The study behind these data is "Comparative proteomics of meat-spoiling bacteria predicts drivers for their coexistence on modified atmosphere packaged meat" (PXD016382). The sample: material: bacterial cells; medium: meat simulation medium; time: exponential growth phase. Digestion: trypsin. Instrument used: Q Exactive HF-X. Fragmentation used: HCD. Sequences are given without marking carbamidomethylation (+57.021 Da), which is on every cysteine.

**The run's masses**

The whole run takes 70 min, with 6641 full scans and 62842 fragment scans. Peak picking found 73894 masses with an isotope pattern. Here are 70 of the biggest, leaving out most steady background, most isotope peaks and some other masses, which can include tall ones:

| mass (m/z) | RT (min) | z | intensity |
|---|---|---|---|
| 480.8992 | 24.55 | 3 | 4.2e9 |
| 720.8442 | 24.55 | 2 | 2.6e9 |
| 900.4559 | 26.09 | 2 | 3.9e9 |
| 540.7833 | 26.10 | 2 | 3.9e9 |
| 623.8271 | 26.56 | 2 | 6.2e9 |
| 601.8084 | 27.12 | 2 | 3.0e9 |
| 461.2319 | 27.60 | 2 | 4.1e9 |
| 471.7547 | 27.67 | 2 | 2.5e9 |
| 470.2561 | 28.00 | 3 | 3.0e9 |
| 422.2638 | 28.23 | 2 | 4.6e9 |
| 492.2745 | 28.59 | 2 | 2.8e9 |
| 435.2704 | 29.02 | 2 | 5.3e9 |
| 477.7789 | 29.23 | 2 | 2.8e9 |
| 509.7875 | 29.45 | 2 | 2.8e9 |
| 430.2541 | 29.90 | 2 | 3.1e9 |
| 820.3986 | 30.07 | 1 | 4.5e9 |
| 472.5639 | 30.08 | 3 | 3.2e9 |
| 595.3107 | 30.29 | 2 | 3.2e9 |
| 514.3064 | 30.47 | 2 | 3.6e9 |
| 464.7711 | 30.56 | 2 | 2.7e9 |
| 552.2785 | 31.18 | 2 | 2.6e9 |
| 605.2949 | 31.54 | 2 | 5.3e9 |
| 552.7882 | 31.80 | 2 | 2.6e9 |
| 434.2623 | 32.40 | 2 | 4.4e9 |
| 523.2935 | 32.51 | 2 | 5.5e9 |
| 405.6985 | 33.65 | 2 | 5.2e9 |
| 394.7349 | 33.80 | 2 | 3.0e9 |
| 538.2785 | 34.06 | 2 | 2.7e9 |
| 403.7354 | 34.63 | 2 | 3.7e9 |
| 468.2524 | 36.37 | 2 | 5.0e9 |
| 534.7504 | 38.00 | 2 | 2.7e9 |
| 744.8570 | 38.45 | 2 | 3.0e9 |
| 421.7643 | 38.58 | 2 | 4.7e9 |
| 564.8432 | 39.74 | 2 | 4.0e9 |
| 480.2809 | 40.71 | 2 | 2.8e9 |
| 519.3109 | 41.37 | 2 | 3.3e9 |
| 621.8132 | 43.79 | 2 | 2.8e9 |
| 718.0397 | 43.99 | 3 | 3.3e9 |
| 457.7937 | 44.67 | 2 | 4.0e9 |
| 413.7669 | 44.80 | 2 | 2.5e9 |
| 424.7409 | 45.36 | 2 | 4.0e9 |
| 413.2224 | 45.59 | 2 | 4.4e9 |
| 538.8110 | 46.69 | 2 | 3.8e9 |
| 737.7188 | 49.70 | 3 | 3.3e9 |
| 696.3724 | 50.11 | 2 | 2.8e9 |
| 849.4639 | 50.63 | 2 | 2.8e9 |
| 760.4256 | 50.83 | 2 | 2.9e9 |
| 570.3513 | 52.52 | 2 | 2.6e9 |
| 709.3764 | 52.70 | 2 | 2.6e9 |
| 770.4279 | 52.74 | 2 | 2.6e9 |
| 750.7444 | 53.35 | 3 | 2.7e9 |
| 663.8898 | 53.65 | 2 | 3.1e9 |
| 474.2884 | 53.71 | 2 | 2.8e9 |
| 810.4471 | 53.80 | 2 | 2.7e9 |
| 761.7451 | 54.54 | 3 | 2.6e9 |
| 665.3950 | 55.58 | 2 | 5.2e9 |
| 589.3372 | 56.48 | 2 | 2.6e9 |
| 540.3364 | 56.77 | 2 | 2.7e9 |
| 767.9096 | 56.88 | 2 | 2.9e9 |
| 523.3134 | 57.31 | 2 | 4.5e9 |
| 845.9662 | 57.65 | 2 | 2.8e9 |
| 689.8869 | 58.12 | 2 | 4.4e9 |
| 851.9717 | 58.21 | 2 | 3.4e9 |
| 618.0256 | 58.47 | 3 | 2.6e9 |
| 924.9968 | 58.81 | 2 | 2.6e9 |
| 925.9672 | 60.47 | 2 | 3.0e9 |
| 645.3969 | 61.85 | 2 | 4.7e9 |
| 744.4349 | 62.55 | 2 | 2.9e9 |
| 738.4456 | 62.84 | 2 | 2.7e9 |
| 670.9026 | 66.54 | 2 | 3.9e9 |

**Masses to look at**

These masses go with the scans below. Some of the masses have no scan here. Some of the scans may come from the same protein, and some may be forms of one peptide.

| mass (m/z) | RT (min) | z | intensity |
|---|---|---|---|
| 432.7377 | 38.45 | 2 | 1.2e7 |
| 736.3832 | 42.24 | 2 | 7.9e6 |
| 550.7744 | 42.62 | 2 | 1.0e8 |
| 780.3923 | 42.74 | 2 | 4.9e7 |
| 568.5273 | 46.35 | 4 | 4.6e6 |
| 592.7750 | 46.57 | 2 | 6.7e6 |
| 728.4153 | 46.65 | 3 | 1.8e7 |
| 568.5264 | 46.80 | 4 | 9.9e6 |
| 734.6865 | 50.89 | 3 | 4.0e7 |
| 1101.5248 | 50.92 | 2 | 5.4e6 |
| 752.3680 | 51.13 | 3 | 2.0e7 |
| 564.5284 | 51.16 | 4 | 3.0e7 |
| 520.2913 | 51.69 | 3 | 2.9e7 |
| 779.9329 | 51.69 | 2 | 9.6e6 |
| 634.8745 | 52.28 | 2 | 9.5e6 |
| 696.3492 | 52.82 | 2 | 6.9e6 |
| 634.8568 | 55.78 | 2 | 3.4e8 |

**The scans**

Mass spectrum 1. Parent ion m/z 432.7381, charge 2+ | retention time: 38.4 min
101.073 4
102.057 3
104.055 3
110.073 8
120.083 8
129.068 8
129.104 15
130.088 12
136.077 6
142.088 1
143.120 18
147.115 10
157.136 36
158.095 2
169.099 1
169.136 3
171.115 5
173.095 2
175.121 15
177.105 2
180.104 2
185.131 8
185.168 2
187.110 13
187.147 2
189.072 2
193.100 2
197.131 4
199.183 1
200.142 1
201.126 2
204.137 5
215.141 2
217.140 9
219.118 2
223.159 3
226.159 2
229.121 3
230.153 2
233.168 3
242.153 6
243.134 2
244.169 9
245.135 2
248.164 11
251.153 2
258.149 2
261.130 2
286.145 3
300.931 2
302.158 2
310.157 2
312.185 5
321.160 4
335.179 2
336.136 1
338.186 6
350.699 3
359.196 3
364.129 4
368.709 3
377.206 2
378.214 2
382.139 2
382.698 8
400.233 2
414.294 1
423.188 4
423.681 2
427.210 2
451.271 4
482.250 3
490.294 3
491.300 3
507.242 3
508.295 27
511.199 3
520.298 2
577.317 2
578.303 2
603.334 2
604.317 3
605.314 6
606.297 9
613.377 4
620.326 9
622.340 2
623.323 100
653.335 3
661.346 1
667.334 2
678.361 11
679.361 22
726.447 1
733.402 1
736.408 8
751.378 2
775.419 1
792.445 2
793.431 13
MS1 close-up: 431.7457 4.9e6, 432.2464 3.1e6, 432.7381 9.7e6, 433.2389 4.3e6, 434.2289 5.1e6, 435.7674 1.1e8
Identified fragments:
175.121 → y1 +R
338.186 → y2 +Y
451.271 → y3 +L
508.295 → y4 +G
623.323 → y5 +N(deam)
736.408 → y6 +L
368.709 → y6²⁺
793.431 → y7 +G
129.068 → b2 +AG
242.153 → b3 +L
158.095 → y1-NH3
321.160 → y2-NH3
606.297 → y5-NH3
101.073 → a2
286.145 → int. GLN(deam)
136.077 → Y immonium
Top hit: AGLN(deam)GLYR
Posterior probability: 0.99
Lower-ranked matches: nothing close
Protein: Bacteriocin immunity protein (RAK27_07860, A0AAW9JY77)

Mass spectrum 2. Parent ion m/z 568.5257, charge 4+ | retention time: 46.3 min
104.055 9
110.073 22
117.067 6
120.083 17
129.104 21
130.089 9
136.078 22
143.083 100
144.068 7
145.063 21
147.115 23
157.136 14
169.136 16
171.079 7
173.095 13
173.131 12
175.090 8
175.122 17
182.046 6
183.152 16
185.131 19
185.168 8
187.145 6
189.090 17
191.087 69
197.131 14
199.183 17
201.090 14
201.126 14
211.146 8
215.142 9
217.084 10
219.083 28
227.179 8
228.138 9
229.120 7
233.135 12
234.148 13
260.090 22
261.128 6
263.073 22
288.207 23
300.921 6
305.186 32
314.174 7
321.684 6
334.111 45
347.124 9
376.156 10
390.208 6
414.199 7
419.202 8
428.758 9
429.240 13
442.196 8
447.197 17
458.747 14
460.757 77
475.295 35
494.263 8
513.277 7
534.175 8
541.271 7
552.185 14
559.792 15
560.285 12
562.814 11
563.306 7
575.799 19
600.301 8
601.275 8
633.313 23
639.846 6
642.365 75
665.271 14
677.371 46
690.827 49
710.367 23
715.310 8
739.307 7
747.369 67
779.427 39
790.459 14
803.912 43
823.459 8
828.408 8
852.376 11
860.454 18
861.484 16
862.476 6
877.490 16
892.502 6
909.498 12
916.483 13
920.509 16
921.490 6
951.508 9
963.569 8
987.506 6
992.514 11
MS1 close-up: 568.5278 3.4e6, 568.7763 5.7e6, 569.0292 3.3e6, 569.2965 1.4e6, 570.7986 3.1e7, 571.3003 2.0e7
Identified fragments:
175.122 → y1 +R
288.207 → y2 +I
642.365 → y5 +PQE
321.684 → y5²⁺
779.427 → y6 +H
916.483 → y7 +H
458.747 → y7²⁺
494.263 → y8²⁺ +A
575.799 → y9²⁺ +Y
633.313 → y10²⁺ +D
690.827 → y11²⁺ +D
747.369 → y12²⁺ +I
803.912 → y13²⁺ +I
860.454 → y14²⁺ +I
219.083 → b2 +SM
552.185 → b5 +ADM(ox)
665.271 → b6 +I
534.175 → b5-H2O
601.275 → b6-CH4SO
191.087 → a2
334.111 → int. ADM(ox)
376.156 → int. DM(ox)I
447.197 → int. ADM(ox)I
104.055 → M immonium
110.073 → H immonium
136.078 → Y immonium
Top hit: SMADM(ox)IIIDDYAHHPQEIR
Posterior probability: 0.95
Lower-ranked matches: nothing close
Protein: UDP-N-acetylmuramate--L-alanine ligase (murC, A0AAW9K8G0)

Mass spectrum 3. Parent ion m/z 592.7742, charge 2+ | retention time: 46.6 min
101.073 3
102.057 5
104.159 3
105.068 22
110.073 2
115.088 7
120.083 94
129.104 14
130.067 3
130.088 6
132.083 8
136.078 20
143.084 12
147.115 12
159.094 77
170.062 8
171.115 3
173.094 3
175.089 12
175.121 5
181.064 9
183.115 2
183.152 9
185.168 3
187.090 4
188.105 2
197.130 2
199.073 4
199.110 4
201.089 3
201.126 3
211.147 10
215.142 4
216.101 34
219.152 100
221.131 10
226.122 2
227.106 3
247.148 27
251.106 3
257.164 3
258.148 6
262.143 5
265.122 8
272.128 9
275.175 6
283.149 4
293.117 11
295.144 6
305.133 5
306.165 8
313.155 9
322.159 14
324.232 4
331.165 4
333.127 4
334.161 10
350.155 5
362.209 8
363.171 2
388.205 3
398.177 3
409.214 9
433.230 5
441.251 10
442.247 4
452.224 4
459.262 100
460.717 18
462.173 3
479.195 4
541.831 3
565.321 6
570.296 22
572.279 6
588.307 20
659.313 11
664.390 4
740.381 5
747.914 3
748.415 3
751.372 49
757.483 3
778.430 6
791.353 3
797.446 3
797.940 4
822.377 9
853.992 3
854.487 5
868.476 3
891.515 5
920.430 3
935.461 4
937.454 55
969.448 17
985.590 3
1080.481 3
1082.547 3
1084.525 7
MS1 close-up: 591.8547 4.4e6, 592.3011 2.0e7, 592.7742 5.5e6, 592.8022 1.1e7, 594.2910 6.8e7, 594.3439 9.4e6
Identified fragments:
147.115 → y1 +K
262.143 → y2 +D
409.214 → y3 +F
572.279 → y4 +Y
659.313 → y5 +S
822.377 → y6 +Y
969.448 → y7 +F
216.101 → b2 +SQ
363.171 → b3 +F
129.104 → y1-H2O
130.088 → y1-NH3
1080.481 → y8-NH3
199.073 → b2-NH3
188.105 → a2
398.177 → int. FYS
101.073 → Q immonium
120.083 → F immonium
136.078 → Y immonium
Top hit: SQFYSYFDK
Posterior probability: 0.99
Lower-ranked matches: nothing close
Protein: Bacteriocin immunity protein (RAK27_07860, A0AAW9JY77)

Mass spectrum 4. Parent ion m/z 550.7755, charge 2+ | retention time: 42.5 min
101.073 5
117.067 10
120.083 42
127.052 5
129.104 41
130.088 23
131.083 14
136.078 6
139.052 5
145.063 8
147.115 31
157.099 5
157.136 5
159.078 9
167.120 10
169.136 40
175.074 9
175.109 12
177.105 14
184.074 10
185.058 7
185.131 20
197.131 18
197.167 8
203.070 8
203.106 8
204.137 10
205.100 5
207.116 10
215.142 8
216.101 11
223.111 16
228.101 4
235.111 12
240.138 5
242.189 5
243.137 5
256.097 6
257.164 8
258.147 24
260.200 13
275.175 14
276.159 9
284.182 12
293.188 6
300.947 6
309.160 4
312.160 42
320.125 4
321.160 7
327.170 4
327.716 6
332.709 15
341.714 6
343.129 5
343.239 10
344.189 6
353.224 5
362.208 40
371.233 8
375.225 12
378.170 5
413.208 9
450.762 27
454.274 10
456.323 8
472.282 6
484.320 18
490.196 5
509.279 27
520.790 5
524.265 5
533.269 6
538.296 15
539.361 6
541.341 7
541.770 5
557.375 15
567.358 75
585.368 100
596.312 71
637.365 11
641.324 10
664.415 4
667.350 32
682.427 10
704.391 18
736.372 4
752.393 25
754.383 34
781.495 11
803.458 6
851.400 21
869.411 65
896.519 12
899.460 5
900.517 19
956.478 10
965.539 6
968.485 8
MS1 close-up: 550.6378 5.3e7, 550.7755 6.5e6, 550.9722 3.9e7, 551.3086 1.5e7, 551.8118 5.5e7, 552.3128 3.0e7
Identified fragments:
147.115 → y1 +K
276.159 → y2 +E
375.225 → y3 +V
538.296 → y4 +Y
637.365 → y5 +V
752.393 → y6 +D
899.460 → y7 +F
956.478 → y8 +G
145.063 → b2 +GS
129.104 → y1-H2O
130.088 → y1-NH3
258.147 → y2-H2O
127.052 → b2-H2O
184.074 → b3-H2O
117.067 → a2
541.770 → precursor-H2O²⁺
120.083 → F immonium
136.078 → Y immonium
Top hit: GSGFDVYVEK
Posterior probability: 0.99
Lower-ranked matches: nothing close
Protein: UDP-N-acetylmuramate--L-alanine ligase (murC, A0AAW9K8G0)

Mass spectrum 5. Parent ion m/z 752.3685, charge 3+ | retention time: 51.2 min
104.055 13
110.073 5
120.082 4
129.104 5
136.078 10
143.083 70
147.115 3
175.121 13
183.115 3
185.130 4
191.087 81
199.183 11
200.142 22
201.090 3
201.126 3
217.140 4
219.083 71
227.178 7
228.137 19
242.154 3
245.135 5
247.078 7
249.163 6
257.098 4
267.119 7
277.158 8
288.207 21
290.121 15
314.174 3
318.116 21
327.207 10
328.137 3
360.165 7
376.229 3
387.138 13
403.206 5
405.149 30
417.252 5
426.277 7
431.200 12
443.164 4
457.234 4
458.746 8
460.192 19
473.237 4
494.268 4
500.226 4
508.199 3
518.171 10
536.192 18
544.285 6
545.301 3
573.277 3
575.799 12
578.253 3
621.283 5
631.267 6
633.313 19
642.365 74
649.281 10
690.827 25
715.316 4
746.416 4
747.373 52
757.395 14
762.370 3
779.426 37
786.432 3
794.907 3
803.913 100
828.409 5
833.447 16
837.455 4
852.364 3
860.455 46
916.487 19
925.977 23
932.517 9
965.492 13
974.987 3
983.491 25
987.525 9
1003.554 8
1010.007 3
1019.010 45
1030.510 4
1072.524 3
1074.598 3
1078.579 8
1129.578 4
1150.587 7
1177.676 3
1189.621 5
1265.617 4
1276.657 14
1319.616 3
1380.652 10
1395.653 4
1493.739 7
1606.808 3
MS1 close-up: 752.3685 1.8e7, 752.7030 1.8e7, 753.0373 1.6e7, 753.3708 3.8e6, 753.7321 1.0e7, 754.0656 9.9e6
Relative to scan 2, the neutral mass is about 15.99 Da lighter. The peaks in common include scan 2's y7²⁺, y8²⁺, y9²⁺, y10²⁺, y11²⁺, y12²⁺, y13²⁺ and y14²⁺. Shifted by that mass: scan 2's b5 to 536.192, b6 to 649.281.
Identified fragments:
175.121 → y1 +R
288.207 → y2 +I
417.252 → y3 +E
642.365 → y5 +PQ
779.426 → y6 +H
916.487 → y7 +H
458.746 → y7²⁺
987.525 → y8 +A
494.268 → y8²⁺
1150.587 → y9 +Y
575.799 → y9²⁺
1265.617 → y10 +D
633.313 → y10²⁺
1380.652 → y11 +D
690.827 → y11²⁺
1493.739 → y12 +I
747.373 → y12²⁺
1606.808 → y13 +I
803.913 → y13²⁺
860.455 → y14²⁺ +I
925.977 → y15²⁺ +M
983.491 → y16²⁺ +D
1019.010 → y17²⁺ +A
219.083 → b2 +SM
290.121 → b3 +A
405.149 → b4 +D
536.192 → b5 +M
649.281 → b6 +I
762.370 → b7 +I
794.907 → y13-H2O²⁺
1010.007 → y17-H2O²⁺
387.138 → b4-H2O
631.267 → b6-H2O
191.087 → a2
508.199 → a5
621.283 → a6
199.183 → int. II-CO
217.140 → int. MI-CO
227.178 → int. II
245.135 → int. MI
247.078 → int. DM
318.116 → int. MAD
360.165 → int. DMI
431.200 → int. ADMI
457.234 → int. IIDD
104.055 → M immonium
110.073 → H immonium
136.078 → Y immonium
Top hit: SMADMIIIDDYAHHPQEIR
Posterior probability: 0.99
Lower-ranked matches: nothing close
Protein: UDP-N-acetylmuramate--L-alanine ligase (murC, A0AAW9K8G0)

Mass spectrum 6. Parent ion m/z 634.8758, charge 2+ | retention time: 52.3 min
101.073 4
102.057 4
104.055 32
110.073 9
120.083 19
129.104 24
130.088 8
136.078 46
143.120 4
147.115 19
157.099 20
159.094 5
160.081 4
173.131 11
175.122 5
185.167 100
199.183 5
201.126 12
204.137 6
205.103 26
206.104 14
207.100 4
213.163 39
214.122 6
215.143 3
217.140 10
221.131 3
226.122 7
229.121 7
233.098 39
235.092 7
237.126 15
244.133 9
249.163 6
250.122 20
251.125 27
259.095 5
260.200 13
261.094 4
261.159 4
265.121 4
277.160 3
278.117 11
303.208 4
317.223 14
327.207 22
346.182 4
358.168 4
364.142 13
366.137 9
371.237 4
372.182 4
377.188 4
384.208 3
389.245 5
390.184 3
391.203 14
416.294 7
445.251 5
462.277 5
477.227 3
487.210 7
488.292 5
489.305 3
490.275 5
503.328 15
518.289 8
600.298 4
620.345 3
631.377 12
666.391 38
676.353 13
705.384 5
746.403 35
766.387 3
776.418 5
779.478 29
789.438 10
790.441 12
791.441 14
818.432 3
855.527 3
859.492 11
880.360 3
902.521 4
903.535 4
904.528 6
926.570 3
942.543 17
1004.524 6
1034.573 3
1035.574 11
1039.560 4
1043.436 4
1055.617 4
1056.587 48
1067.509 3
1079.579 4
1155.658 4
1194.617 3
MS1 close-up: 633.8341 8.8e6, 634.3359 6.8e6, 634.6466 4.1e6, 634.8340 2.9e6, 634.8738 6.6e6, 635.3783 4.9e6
Identified fragments:
147.115 → y1 +K
260.200 → y2 +L
317.223 → y3 +G
416.294 → y4 +V
503.328 → y5 +S
666.391 → y6 +Y
779.478 → y7 +I
942.543 → y8 +Y
1056.587 → y9 +N
1155.658 → y10 +V
213.163 → b2 +LV
327.207 → b3 +N
490.275 → b4 +Y
129.104 → y1-H2O
130.088 → y1-NH3
1039.560 → y9-NH3
185.167 → a2
462.277 → a4
226.122 → int. SVG-H2O
244.133 → int. SVG
377.188 → int. VNY
391.203 → int. NYI
136.078 → Y immonium
Top hit: LVNYIYSVGLK
Posterior probability: 0.99
Lower-ranked matches: nothing close
Protein: Bacteriocin immunity protein (RAK27_07860, A0AAW9JY77)
Looks chimeric with: TMMIIGMGQVGK, charge 2, m/z 633.33; its peaks: y2 204.137, b2 233.098, y3 303.208, b3 364.142, b4 477.227, y5 488.292, y7 676.353, y8 789.438, y9 902.521

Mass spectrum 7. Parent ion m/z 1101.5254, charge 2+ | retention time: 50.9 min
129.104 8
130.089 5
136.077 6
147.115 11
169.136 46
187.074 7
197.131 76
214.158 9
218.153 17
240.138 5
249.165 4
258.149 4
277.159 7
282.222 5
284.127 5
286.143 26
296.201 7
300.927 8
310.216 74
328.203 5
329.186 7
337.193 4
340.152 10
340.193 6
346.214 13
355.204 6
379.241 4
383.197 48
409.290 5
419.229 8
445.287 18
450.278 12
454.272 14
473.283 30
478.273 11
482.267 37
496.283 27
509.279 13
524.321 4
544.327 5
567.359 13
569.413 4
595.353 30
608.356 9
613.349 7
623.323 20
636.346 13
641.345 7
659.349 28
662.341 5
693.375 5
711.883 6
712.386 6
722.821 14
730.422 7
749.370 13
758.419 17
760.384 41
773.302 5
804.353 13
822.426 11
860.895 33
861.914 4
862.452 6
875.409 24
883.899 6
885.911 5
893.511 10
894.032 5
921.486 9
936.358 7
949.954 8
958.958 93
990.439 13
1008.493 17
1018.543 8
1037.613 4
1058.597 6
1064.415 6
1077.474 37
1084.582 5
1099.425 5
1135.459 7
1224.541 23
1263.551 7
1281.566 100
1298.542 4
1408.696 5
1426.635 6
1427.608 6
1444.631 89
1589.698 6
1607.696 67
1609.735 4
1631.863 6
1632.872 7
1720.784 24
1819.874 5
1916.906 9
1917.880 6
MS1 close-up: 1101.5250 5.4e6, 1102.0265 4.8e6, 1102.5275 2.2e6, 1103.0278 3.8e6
Identified fragments:
147.115 → y1 +K
218.153 → y2 +A
346.214 → y3 +Q
509.279 → y4 +Y
623.323 → y5 +N
760.384 → y6 +H
875.409 → y7 +D
990.439 → y8 +D
1077.474 → y9 +S
1224.541 → y10 +F
1281.566 → y11 +G
1444.631 → y12 +Y
722.821 → y12²⁺
1607.696 → y13 +Y
804.353 → y13²⁺
1720.784 → y14 +L
860.895 → y14²⁺
1916.906 → y16 +PV
958.958 → y16²⁺
1008.493 → y17²⁺ +V
187.074 → b2 +AD
286.143 → b3 +V
383.197 → b4 +P
482.267 → b5 +V
595.353 → b6 +L
758.419 → b7 +Y
921.486 → b8 +Y
129.104 → y1-H2O
130.089 → y1-NH3
328.203 → y3-H2O
329.186 → y3-NH3
1263.551 → y11-H2O
1427.608 → y12-NH3
1589.698 → y13-H2O
949.954 → y16-H2O²⁺
258.149 → a3
355.204 → a4
454.272 → a5
567.359 → a6
730.422 → a7
169.136 → int. VP-CO
197.131 → int. VP
249.165 → int. LY-CO
277.159 → int. LY
296.201 → int. VPV
310.216 → int. PVL
409.290 → int. VPVL
473.283 → int. PVLY
636.346 → int. PVLYY
693.375 → int. PVLYYG
136.077 → Y immonium
Top hit: ADVPVLYYGFSDDHNYQAK
Posterior probability: 0.99
Lower-ranked matches: nothing close
Protein: UDP-N-acetylmuramate--L-alanine ligase (murC, A0AAW9K8G0)

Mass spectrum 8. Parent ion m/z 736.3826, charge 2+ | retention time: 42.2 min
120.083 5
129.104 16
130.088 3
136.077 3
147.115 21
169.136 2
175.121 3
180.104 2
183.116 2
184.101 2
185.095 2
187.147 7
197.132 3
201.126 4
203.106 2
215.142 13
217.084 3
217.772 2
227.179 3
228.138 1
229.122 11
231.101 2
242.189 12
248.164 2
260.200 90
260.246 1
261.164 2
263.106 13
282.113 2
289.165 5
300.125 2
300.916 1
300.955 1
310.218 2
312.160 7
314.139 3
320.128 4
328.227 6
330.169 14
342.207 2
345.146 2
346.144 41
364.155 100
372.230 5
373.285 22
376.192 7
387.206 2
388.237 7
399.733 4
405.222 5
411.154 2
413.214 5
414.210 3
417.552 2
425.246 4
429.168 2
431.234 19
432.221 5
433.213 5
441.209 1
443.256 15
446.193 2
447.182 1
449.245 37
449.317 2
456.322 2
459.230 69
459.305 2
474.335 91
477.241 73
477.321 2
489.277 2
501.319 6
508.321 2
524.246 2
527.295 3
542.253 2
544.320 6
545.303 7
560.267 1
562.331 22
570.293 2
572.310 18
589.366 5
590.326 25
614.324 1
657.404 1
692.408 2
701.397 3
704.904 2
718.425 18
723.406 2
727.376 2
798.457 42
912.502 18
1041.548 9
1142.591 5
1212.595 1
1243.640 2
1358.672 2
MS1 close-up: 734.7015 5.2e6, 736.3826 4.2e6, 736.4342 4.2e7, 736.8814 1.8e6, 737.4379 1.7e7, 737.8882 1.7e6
Identified fragments:
175.121 → y1 +R
289.165 → y2 +N
388.237 → y3 +V
501.319 → y4 +L
701.397 → y6 +EA
798.457 → y7 +P
399.733 → y7²⁺
912.502 → y8 +N
1041.548 → y9 +E
1142.591 → y10 +T
1243.640 → y11 +T
1358.672 → y12 +D
229.122 → b2 +ID
330.169 → b3 +T
560.267 → b5 +TE
312.160 → b3-H2O
413.214 → b4-H2O
542.253 → b5-H2O
201.126 → a2
727.376 → precursor-H2O²⁺
Top hit: IDTTENPEALVNR
Posterior probability: 0.90
Lower-ranked matches: nothing close
Protein: Bacteriocin immunity protein (RAK27_07860, A0AAW9JY77)

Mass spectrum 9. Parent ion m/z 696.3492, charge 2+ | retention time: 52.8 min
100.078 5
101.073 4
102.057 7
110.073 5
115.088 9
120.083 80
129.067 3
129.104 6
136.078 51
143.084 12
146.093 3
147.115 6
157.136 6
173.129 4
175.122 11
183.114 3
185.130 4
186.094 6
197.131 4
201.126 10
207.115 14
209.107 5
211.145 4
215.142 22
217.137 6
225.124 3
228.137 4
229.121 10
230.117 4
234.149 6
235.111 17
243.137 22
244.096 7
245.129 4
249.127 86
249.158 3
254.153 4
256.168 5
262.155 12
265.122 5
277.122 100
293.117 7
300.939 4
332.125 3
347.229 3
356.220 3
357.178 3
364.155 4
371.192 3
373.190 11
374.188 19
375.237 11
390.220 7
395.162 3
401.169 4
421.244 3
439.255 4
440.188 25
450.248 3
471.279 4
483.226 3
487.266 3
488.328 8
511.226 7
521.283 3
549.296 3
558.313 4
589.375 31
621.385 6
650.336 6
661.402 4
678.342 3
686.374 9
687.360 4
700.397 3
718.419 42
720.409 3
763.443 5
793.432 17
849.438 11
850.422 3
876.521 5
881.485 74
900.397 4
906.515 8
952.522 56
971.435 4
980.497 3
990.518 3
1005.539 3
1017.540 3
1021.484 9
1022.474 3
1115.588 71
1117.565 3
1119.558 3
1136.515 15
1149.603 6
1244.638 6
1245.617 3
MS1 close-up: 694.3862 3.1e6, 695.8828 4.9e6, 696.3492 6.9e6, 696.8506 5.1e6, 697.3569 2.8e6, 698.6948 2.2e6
Identified fragments:
175.122 → y1 +R
262.155 → y2 +S
375.237 → y3 +L
488.328 → y4 +I
589.375 → y5 +T
718.419 → y6 +E
881.485 → y7 +Y
952.522 → y8 +A
1115.588 → y9 +Y
1244.638 → y10 +E
277.122 → b2 +FE
440.188 → b3 +Y
511.226 → b4 +A
245.129 → y2-NH3
549.296 → y9-H2O²⁺
249.127 → a2
173.129 → int. LS-CO
183.114 → int. LS-H2O
197.131 → int. TI-H2O
201.126 → int. LS
207.115 → int. YA-CO
215.142 → int. TI
235.111 → int. YA
265.122 → int. EY-CO
293.117 → int. EY
364.155 → int. EYA
102.057 → E immonium
120.083 → F immonium
136.078 → Y immonium
Top hit: FEYAYETILSR
Posterior probability: 0.90
Lower-ranked matches: nothing close
Protein: UDP-N-acetylmuramate--L-alanine ligase (murC, A0AAW9K8G0)

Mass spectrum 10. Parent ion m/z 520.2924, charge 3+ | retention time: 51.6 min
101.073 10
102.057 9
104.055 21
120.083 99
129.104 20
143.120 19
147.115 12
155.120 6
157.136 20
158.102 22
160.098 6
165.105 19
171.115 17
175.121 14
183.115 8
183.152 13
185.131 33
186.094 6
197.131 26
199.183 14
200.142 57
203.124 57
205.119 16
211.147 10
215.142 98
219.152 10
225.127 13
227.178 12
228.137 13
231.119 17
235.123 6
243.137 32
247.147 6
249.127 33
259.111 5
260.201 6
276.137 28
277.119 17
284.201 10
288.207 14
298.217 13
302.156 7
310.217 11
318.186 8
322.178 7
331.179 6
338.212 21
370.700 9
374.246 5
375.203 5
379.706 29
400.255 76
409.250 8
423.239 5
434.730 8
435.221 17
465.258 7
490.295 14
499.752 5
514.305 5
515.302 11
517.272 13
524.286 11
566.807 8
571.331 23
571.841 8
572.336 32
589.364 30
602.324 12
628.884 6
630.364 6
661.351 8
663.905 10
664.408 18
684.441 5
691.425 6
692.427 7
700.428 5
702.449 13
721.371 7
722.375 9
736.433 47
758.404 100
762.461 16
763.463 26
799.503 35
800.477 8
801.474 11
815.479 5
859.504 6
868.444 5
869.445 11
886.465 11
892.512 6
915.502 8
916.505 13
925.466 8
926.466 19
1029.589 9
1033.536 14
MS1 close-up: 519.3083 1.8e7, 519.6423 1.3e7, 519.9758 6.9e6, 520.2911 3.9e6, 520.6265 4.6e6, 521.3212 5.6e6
Identified fragments:
175.121 → y1 +R
423.239 → y3 +FT
524.286 → y4 +T
661.351 → y5 +H
331.179 → y5²⁺
758.404 → y6 +P
379.706 → y6²⁺
886.465 → y7 +Q
1033.536 → y8 +F
517.272 → y8²⁺
566.807 → y9²⁺ +V
602.324 → y10²⁺ +A
243.137 → b2 +EL
370.700 → y6-H2O²⁺
869.445 → y7-NH3
434.730 → y7-H2O²⁺
435.221 → y7-NH3²⁺
225.127 → b2-H2O
338.212 → b3-H2O
409.250 → b4-H2O
102.057 → a1
215.142 → a2
284.201 → int. IAV
298.217 → int. LIA
318.186 → int. AVF
101.073 → Q immonium
120.083 → F immonium
Top hit: ELIAVFQPHTFTR
Posterior probability: 0.99
Lower-ranked matches: nothing close
Protein: UDP-N-acetylmuramate--L-alanine ligase (murC, A0AAW9K8G0)
Looks chimeric with: MVAILLDTKGPEIR, charge 3, m/z 519.31; its peaks: b2 231.119, y2 288.207, b3 302.156, y4 514.305, y5 571.331, y7 800.477, y8 915.502

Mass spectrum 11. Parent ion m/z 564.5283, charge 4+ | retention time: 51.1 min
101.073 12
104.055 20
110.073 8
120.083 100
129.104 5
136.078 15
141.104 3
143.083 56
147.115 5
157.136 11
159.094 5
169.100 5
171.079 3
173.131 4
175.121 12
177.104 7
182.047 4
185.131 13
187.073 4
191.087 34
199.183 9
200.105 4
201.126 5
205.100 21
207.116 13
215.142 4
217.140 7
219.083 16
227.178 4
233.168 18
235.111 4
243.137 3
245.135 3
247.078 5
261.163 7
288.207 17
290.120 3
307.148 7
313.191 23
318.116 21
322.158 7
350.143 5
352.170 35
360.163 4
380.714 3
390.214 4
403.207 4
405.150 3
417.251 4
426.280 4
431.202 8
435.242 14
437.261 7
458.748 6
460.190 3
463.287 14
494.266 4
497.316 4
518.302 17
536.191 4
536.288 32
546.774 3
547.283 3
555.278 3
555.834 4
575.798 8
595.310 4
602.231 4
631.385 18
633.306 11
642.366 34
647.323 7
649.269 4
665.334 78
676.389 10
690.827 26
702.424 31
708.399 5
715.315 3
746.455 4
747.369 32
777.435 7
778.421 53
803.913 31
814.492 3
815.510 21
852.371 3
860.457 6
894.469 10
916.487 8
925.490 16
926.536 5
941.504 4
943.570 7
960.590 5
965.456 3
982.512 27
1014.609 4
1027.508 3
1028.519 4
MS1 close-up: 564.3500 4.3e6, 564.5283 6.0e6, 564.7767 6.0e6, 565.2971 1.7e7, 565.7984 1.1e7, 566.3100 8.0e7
The same neutral mass as scan 5, in a different charge state and at about the same time. The peaks in common include scan 5's y7, y7²⁺, y8²⁺, y9²⁺, y11²⁺, y12²⁺, y13²⁺ and y14²⁺.
Identified fragments:
175.121 → y1 +R
288.207 → y2 +I
417.251 → y3 +E
642.366 → y5 +PQ
390.214 → y6²⁺ +H
916.487 → y7 +H
458.748 → y7²⁺
494.266 → y8²⁺ +A
575.798 → y9²⁺ +Y
690.827 → y11²⁺ +DD
747.369 → y12²⁺ +I
803.913 → y13²⁺ +I
860.457 → y14²⁺ +I
219.083 → b2 +SM
290.120 → b3 +A
405.150 → b4 +D
536.191 → b5 +M
191.087 → a2
318.116 → int. MAD
360.163 → int. DMI
431.202 → int. ADMI
101.073 → Q immonium
104.055 → M immonium
110.073 → H immonium
136.078 → Y immonium
Top hit: SMADMIIIDDYAHHPQEIR
Posterior probability: 0.99
Lower-ranked matches: nothing close
Protein: UDP-N-acetylmuramate--L-alanine ligase (murC, A0AAW9K8G0)
Looks chimeric with: LAQLAITELR, charge 2, m/z 564.35; its peaks: b2 185.131, b3 313.191, b5 497.316, y4 518.302, y5 631.385, y6 702.424, y7 815.510, y8 943.570, y9 1014.609

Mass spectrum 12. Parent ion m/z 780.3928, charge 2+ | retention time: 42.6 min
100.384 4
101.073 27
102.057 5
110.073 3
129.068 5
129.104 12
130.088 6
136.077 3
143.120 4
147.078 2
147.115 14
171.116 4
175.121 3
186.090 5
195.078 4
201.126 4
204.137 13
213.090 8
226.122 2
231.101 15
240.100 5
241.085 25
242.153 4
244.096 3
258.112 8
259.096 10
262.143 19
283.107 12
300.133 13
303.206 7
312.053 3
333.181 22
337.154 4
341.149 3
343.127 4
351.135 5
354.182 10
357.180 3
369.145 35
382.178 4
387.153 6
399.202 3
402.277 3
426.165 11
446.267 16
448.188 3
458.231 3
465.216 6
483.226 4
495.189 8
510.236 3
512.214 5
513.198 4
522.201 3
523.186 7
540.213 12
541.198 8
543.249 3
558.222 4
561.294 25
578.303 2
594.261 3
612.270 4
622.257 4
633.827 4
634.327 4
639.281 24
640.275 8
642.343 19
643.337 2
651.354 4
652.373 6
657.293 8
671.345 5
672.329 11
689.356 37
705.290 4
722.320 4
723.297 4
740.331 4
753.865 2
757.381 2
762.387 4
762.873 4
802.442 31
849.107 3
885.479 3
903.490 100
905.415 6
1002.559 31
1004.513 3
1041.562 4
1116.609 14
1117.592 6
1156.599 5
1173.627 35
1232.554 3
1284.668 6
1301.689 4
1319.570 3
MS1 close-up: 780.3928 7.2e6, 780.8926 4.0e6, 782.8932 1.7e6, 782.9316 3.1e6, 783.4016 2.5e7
Identified fragments:
147.115 → y1 +K
262.143 → y2 +D
333.181 → y3 +A
446.267 → y4 +L
561.294 → y5 +D
689.356 → y6 +Q
802.442 → y7 +I
903.490 → y8 +T
1002.559 → y9 +V
1116.609 → y10 +N
1173.627 → y11 +G
1301.689 → y12 +Q
259.096 → b2 +EE
387.153 → b3 +Q
558.222 → b5 +GN
657.293 → b6 +V
129.104 → y1-H2O
130.088 → y1-NH3
671.345 → y6-H2O
672.329 → y6-NH3
885.479 → y8-H2O
1156.599 → y11-NH3
1284.668 → y12-NH3
642.343 → y12-H2O²⁺
241.085 → b2-H2O
369.145 → b3-H2O
426.165 → b4-H2O
540.213 → b5-H2O
541.198 → b5-NH3
639.281 → b6-H2O
740.331 → b7-H2O
102.057 → a1
231.101 → a2
186.090 → int. QG
201.126 → int. VT
240.100 → int. EQ-H2O
242.153 → int. IQ
244.096 → int. QD
258.112 → int. EQ
300.133 → int. QGN
357.180 → int. IQD
399.202 → int. QGNV
458.231 → int. TIQD
101.073 → Q immonium
Top hit: EEQGNVTIQDLADK
Posterior probability: 0.99
Lower-ranked matches: nothing close
Protein: UDP-N-acetylmuramate--L-alanine ligase (murC, A0AAW9K8G0)

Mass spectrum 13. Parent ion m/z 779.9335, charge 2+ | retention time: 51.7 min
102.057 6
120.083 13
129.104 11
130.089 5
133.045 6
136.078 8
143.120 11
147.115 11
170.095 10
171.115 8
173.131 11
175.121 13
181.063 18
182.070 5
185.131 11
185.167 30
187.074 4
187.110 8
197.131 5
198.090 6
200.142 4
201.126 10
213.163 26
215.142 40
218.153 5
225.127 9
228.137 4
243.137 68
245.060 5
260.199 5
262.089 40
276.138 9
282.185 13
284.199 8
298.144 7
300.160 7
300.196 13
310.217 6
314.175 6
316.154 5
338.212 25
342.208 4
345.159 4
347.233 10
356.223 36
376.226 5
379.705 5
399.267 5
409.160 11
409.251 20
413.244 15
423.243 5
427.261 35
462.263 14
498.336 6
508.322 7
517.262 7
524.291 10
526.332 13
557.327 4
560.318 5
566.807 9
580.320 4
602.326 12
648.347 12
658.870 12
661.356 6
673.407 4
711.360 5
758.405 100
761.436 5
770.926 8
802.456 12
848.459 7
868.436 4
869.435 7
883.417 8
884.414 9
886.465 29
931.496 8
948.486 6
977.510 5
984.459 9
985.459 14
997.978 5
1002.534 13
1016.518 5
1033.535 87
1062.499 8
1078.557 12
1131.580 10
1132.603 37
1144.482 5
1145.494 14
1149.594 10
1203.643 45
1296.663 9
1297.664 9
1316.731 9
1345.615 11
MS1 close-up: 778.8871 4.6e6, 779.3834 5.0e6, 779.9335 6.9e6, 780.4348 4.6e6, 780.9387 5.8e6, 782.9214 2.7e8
Same neutral mass as scan 10, at another charge and at about the same time. Shared peaks include scan 10's y4, y5, y6, y6²⁺, y7, y8, y9²⁺ and y10²⁺.
Identified fragments:
175.121 → y1 +R
423.243 → y3 +FT
524.291 → y4 +T
661.356 → y5 +H
758.405 → y6 +P
379.705 → y6²⁺
886.465 → y7 +Q
1033.535 → y8 +F
1132.603 → y9 +V
566.807 → y9²⁺
1203.643 → y10 +A
602.326 → y10²⁺
1316.731 → y11 +I
658.870 → y11²⁺
243.137 → b2 +EL
356.223 → b3 +I
427.261 → b4 +A
526.332 → b5 +V
673.407 → b6 +F
869.435 → y7-NH3
1016.518 → y8-NH3
225.127 → b2-H2O
338.212 → b3-H2O
409.251 → b4-H2O
508.322 → b5-H2O
102.057 → a1
215.142 → a2
399.267 → a4
498.336 → a5
770.926 → precursor-H2O²⁺
143.120 → int. AV-CO
171.115 → int. AV
185.131 → int. IA
276.138 → int. FQ
284.199 → int. IAV
120.083 → F immonium
Top hit: ELIAVFQPHTFTR
Posterior probability: 0.99
Lower-ranked matches: nothing close
Protein: UDP-N-acetylmuramate--L-alanine ligase (murC, A0AAW9K8G0)

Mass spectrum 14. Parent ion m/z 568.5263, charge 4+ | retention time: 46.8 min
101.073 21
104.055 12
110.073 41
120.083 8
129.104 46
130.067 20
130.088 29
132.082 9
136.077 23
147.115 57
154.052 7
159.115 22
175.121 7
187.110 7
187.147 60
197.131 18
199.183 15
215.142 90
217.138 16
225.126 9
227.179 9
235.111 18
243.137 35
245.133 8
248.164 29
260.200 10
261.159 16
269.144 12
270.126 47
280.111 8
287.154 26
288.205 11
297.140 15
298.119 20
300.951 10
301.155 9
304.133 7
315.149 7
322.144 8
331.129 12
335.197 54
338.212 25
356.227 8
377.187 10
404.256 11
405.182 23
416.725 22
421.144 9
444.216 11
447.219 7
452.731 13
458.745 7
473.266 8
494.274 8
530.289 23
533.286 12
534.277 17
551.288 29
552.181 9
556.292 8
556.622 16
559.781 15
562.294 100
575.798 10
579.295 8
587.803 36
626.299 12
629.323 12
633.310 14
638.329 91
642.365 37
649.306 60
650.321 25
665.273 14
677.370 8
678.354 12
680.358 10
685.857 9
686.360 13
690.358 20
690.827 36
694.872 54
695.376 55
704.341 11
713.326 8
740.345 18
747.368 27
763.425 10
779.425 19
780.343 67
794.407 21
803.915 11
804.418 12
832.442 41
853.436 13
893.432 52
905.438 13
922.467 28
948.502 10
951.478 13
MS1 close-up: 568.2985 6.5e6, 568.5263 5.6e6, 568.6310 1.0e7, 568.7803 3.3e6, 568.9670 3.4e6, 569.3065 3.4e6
The same precursor as scan 2 and at about the same time. A modification may sit on another residue here, which would move the fragments between the two sites. The peaks in common include that scan's y5, y6, y7²⁺, y9²⁺, y10²⁺, y11²⁺, y12²⁺ and y13²⁺.
Identified fragments:
175.121 → y1 +R
288.205 → y2 +I
642.365 → y5 +PQE
779.425 → y6 +H
458.745 → y7²⁺ +H
575.798 → y9²⁺ +YA
633.310 → y10²⁺ +D
690.827 → y11²⁺ +D
747.368 → y12²⁺ +I
803.915 → y13²⁺ +I
421.144 → b4
552.181 → b5 +M
665.273 → b6 +I
101.073 → Q immonium
104.055 → M immonium
110.073 → H immonium
136.077 → Y immonium
804.418 → y13²⁺ isotope
Top hit: SM(ox)ADMIIIDDYAHHPQEIR
Posterior probability: 0.75
Lower-ranked matches: SMADM(ox)IIIDDYAHHPQEIR - 0.10
The fragments leave the site open.
Protein: UDP-N-acetylmuramate--L-alanine ligase (murC, A0AAW9K8G0)

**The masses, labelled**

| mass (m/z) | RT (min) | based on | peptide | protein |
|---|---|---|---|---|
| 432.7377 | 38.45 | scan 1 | AGLN(deam)GLYR | Bacteriocin immunity protein (A0AAW9JY77) |
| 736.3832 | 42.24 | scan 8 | IDTTENPEALVNR | Bacteriocin immunity protein (A0AAW9JY77) |
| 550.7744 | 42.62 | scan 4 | GSGFDVYVEK | murC |
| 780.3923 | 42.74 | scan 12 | EEQGNVTIQDLADK | murC |
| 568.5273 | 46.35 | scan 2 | SMADM(ox)IIIDDYAHHPQEIR | murC |
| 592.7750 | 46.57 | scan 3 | SQFYSYFDK | Bacteriocin immunity protein (A0AAW9JY77) |
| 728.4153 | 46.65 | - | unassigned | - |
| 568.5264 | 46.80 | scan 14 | SM(ox)ADMIIIDDYAHHPQEIR (site uncertain) | murC |
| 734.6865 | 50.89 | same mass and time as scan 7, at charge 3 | ADVPVLYYGFSDDHNYQAK | murC |
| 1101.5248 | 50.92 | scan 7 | ADVPVLYYGFSDDHNYQAK | murC |
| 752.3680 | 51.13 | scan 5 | SMADMIIIDDYAHHPQEIR | murC |
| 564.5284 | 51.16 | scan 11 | SMADMIIIDDYAHHPQEIR | murC |
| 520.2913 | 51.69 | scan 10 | ELIAVFQPHTFTR | murC |
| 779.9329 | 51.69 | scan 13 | ELIAVFQPHTFTR | murC |
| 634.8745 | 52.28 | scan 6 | LVNYIYSVGLK | Bacteriocin immunity protein (A0AAW9JY77) |
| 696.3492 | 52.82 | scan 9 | FEYAYETILSR | murC |
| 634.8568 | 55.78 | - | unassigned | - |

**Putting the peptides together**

- Scans 1, 3, 6 and 8: 4 peptides of Bacteriocin immunity protein (RAK27_07860, A0AAW9JY77). These scans cover residues 42-65, 88-95 and 102-110 of its 116 residues.
- Scans 2, 4, 5, 7, 9, 10, 11, 12, 13 and 14: 6 peptides of UDP-N-acetylmuramate--L-alanine ligase (murC, A0AAW9K8G0). These scans cover residues 217-235, 243-252, 306-324, 338-350, 379-392 and 427-437 of its 443 residues.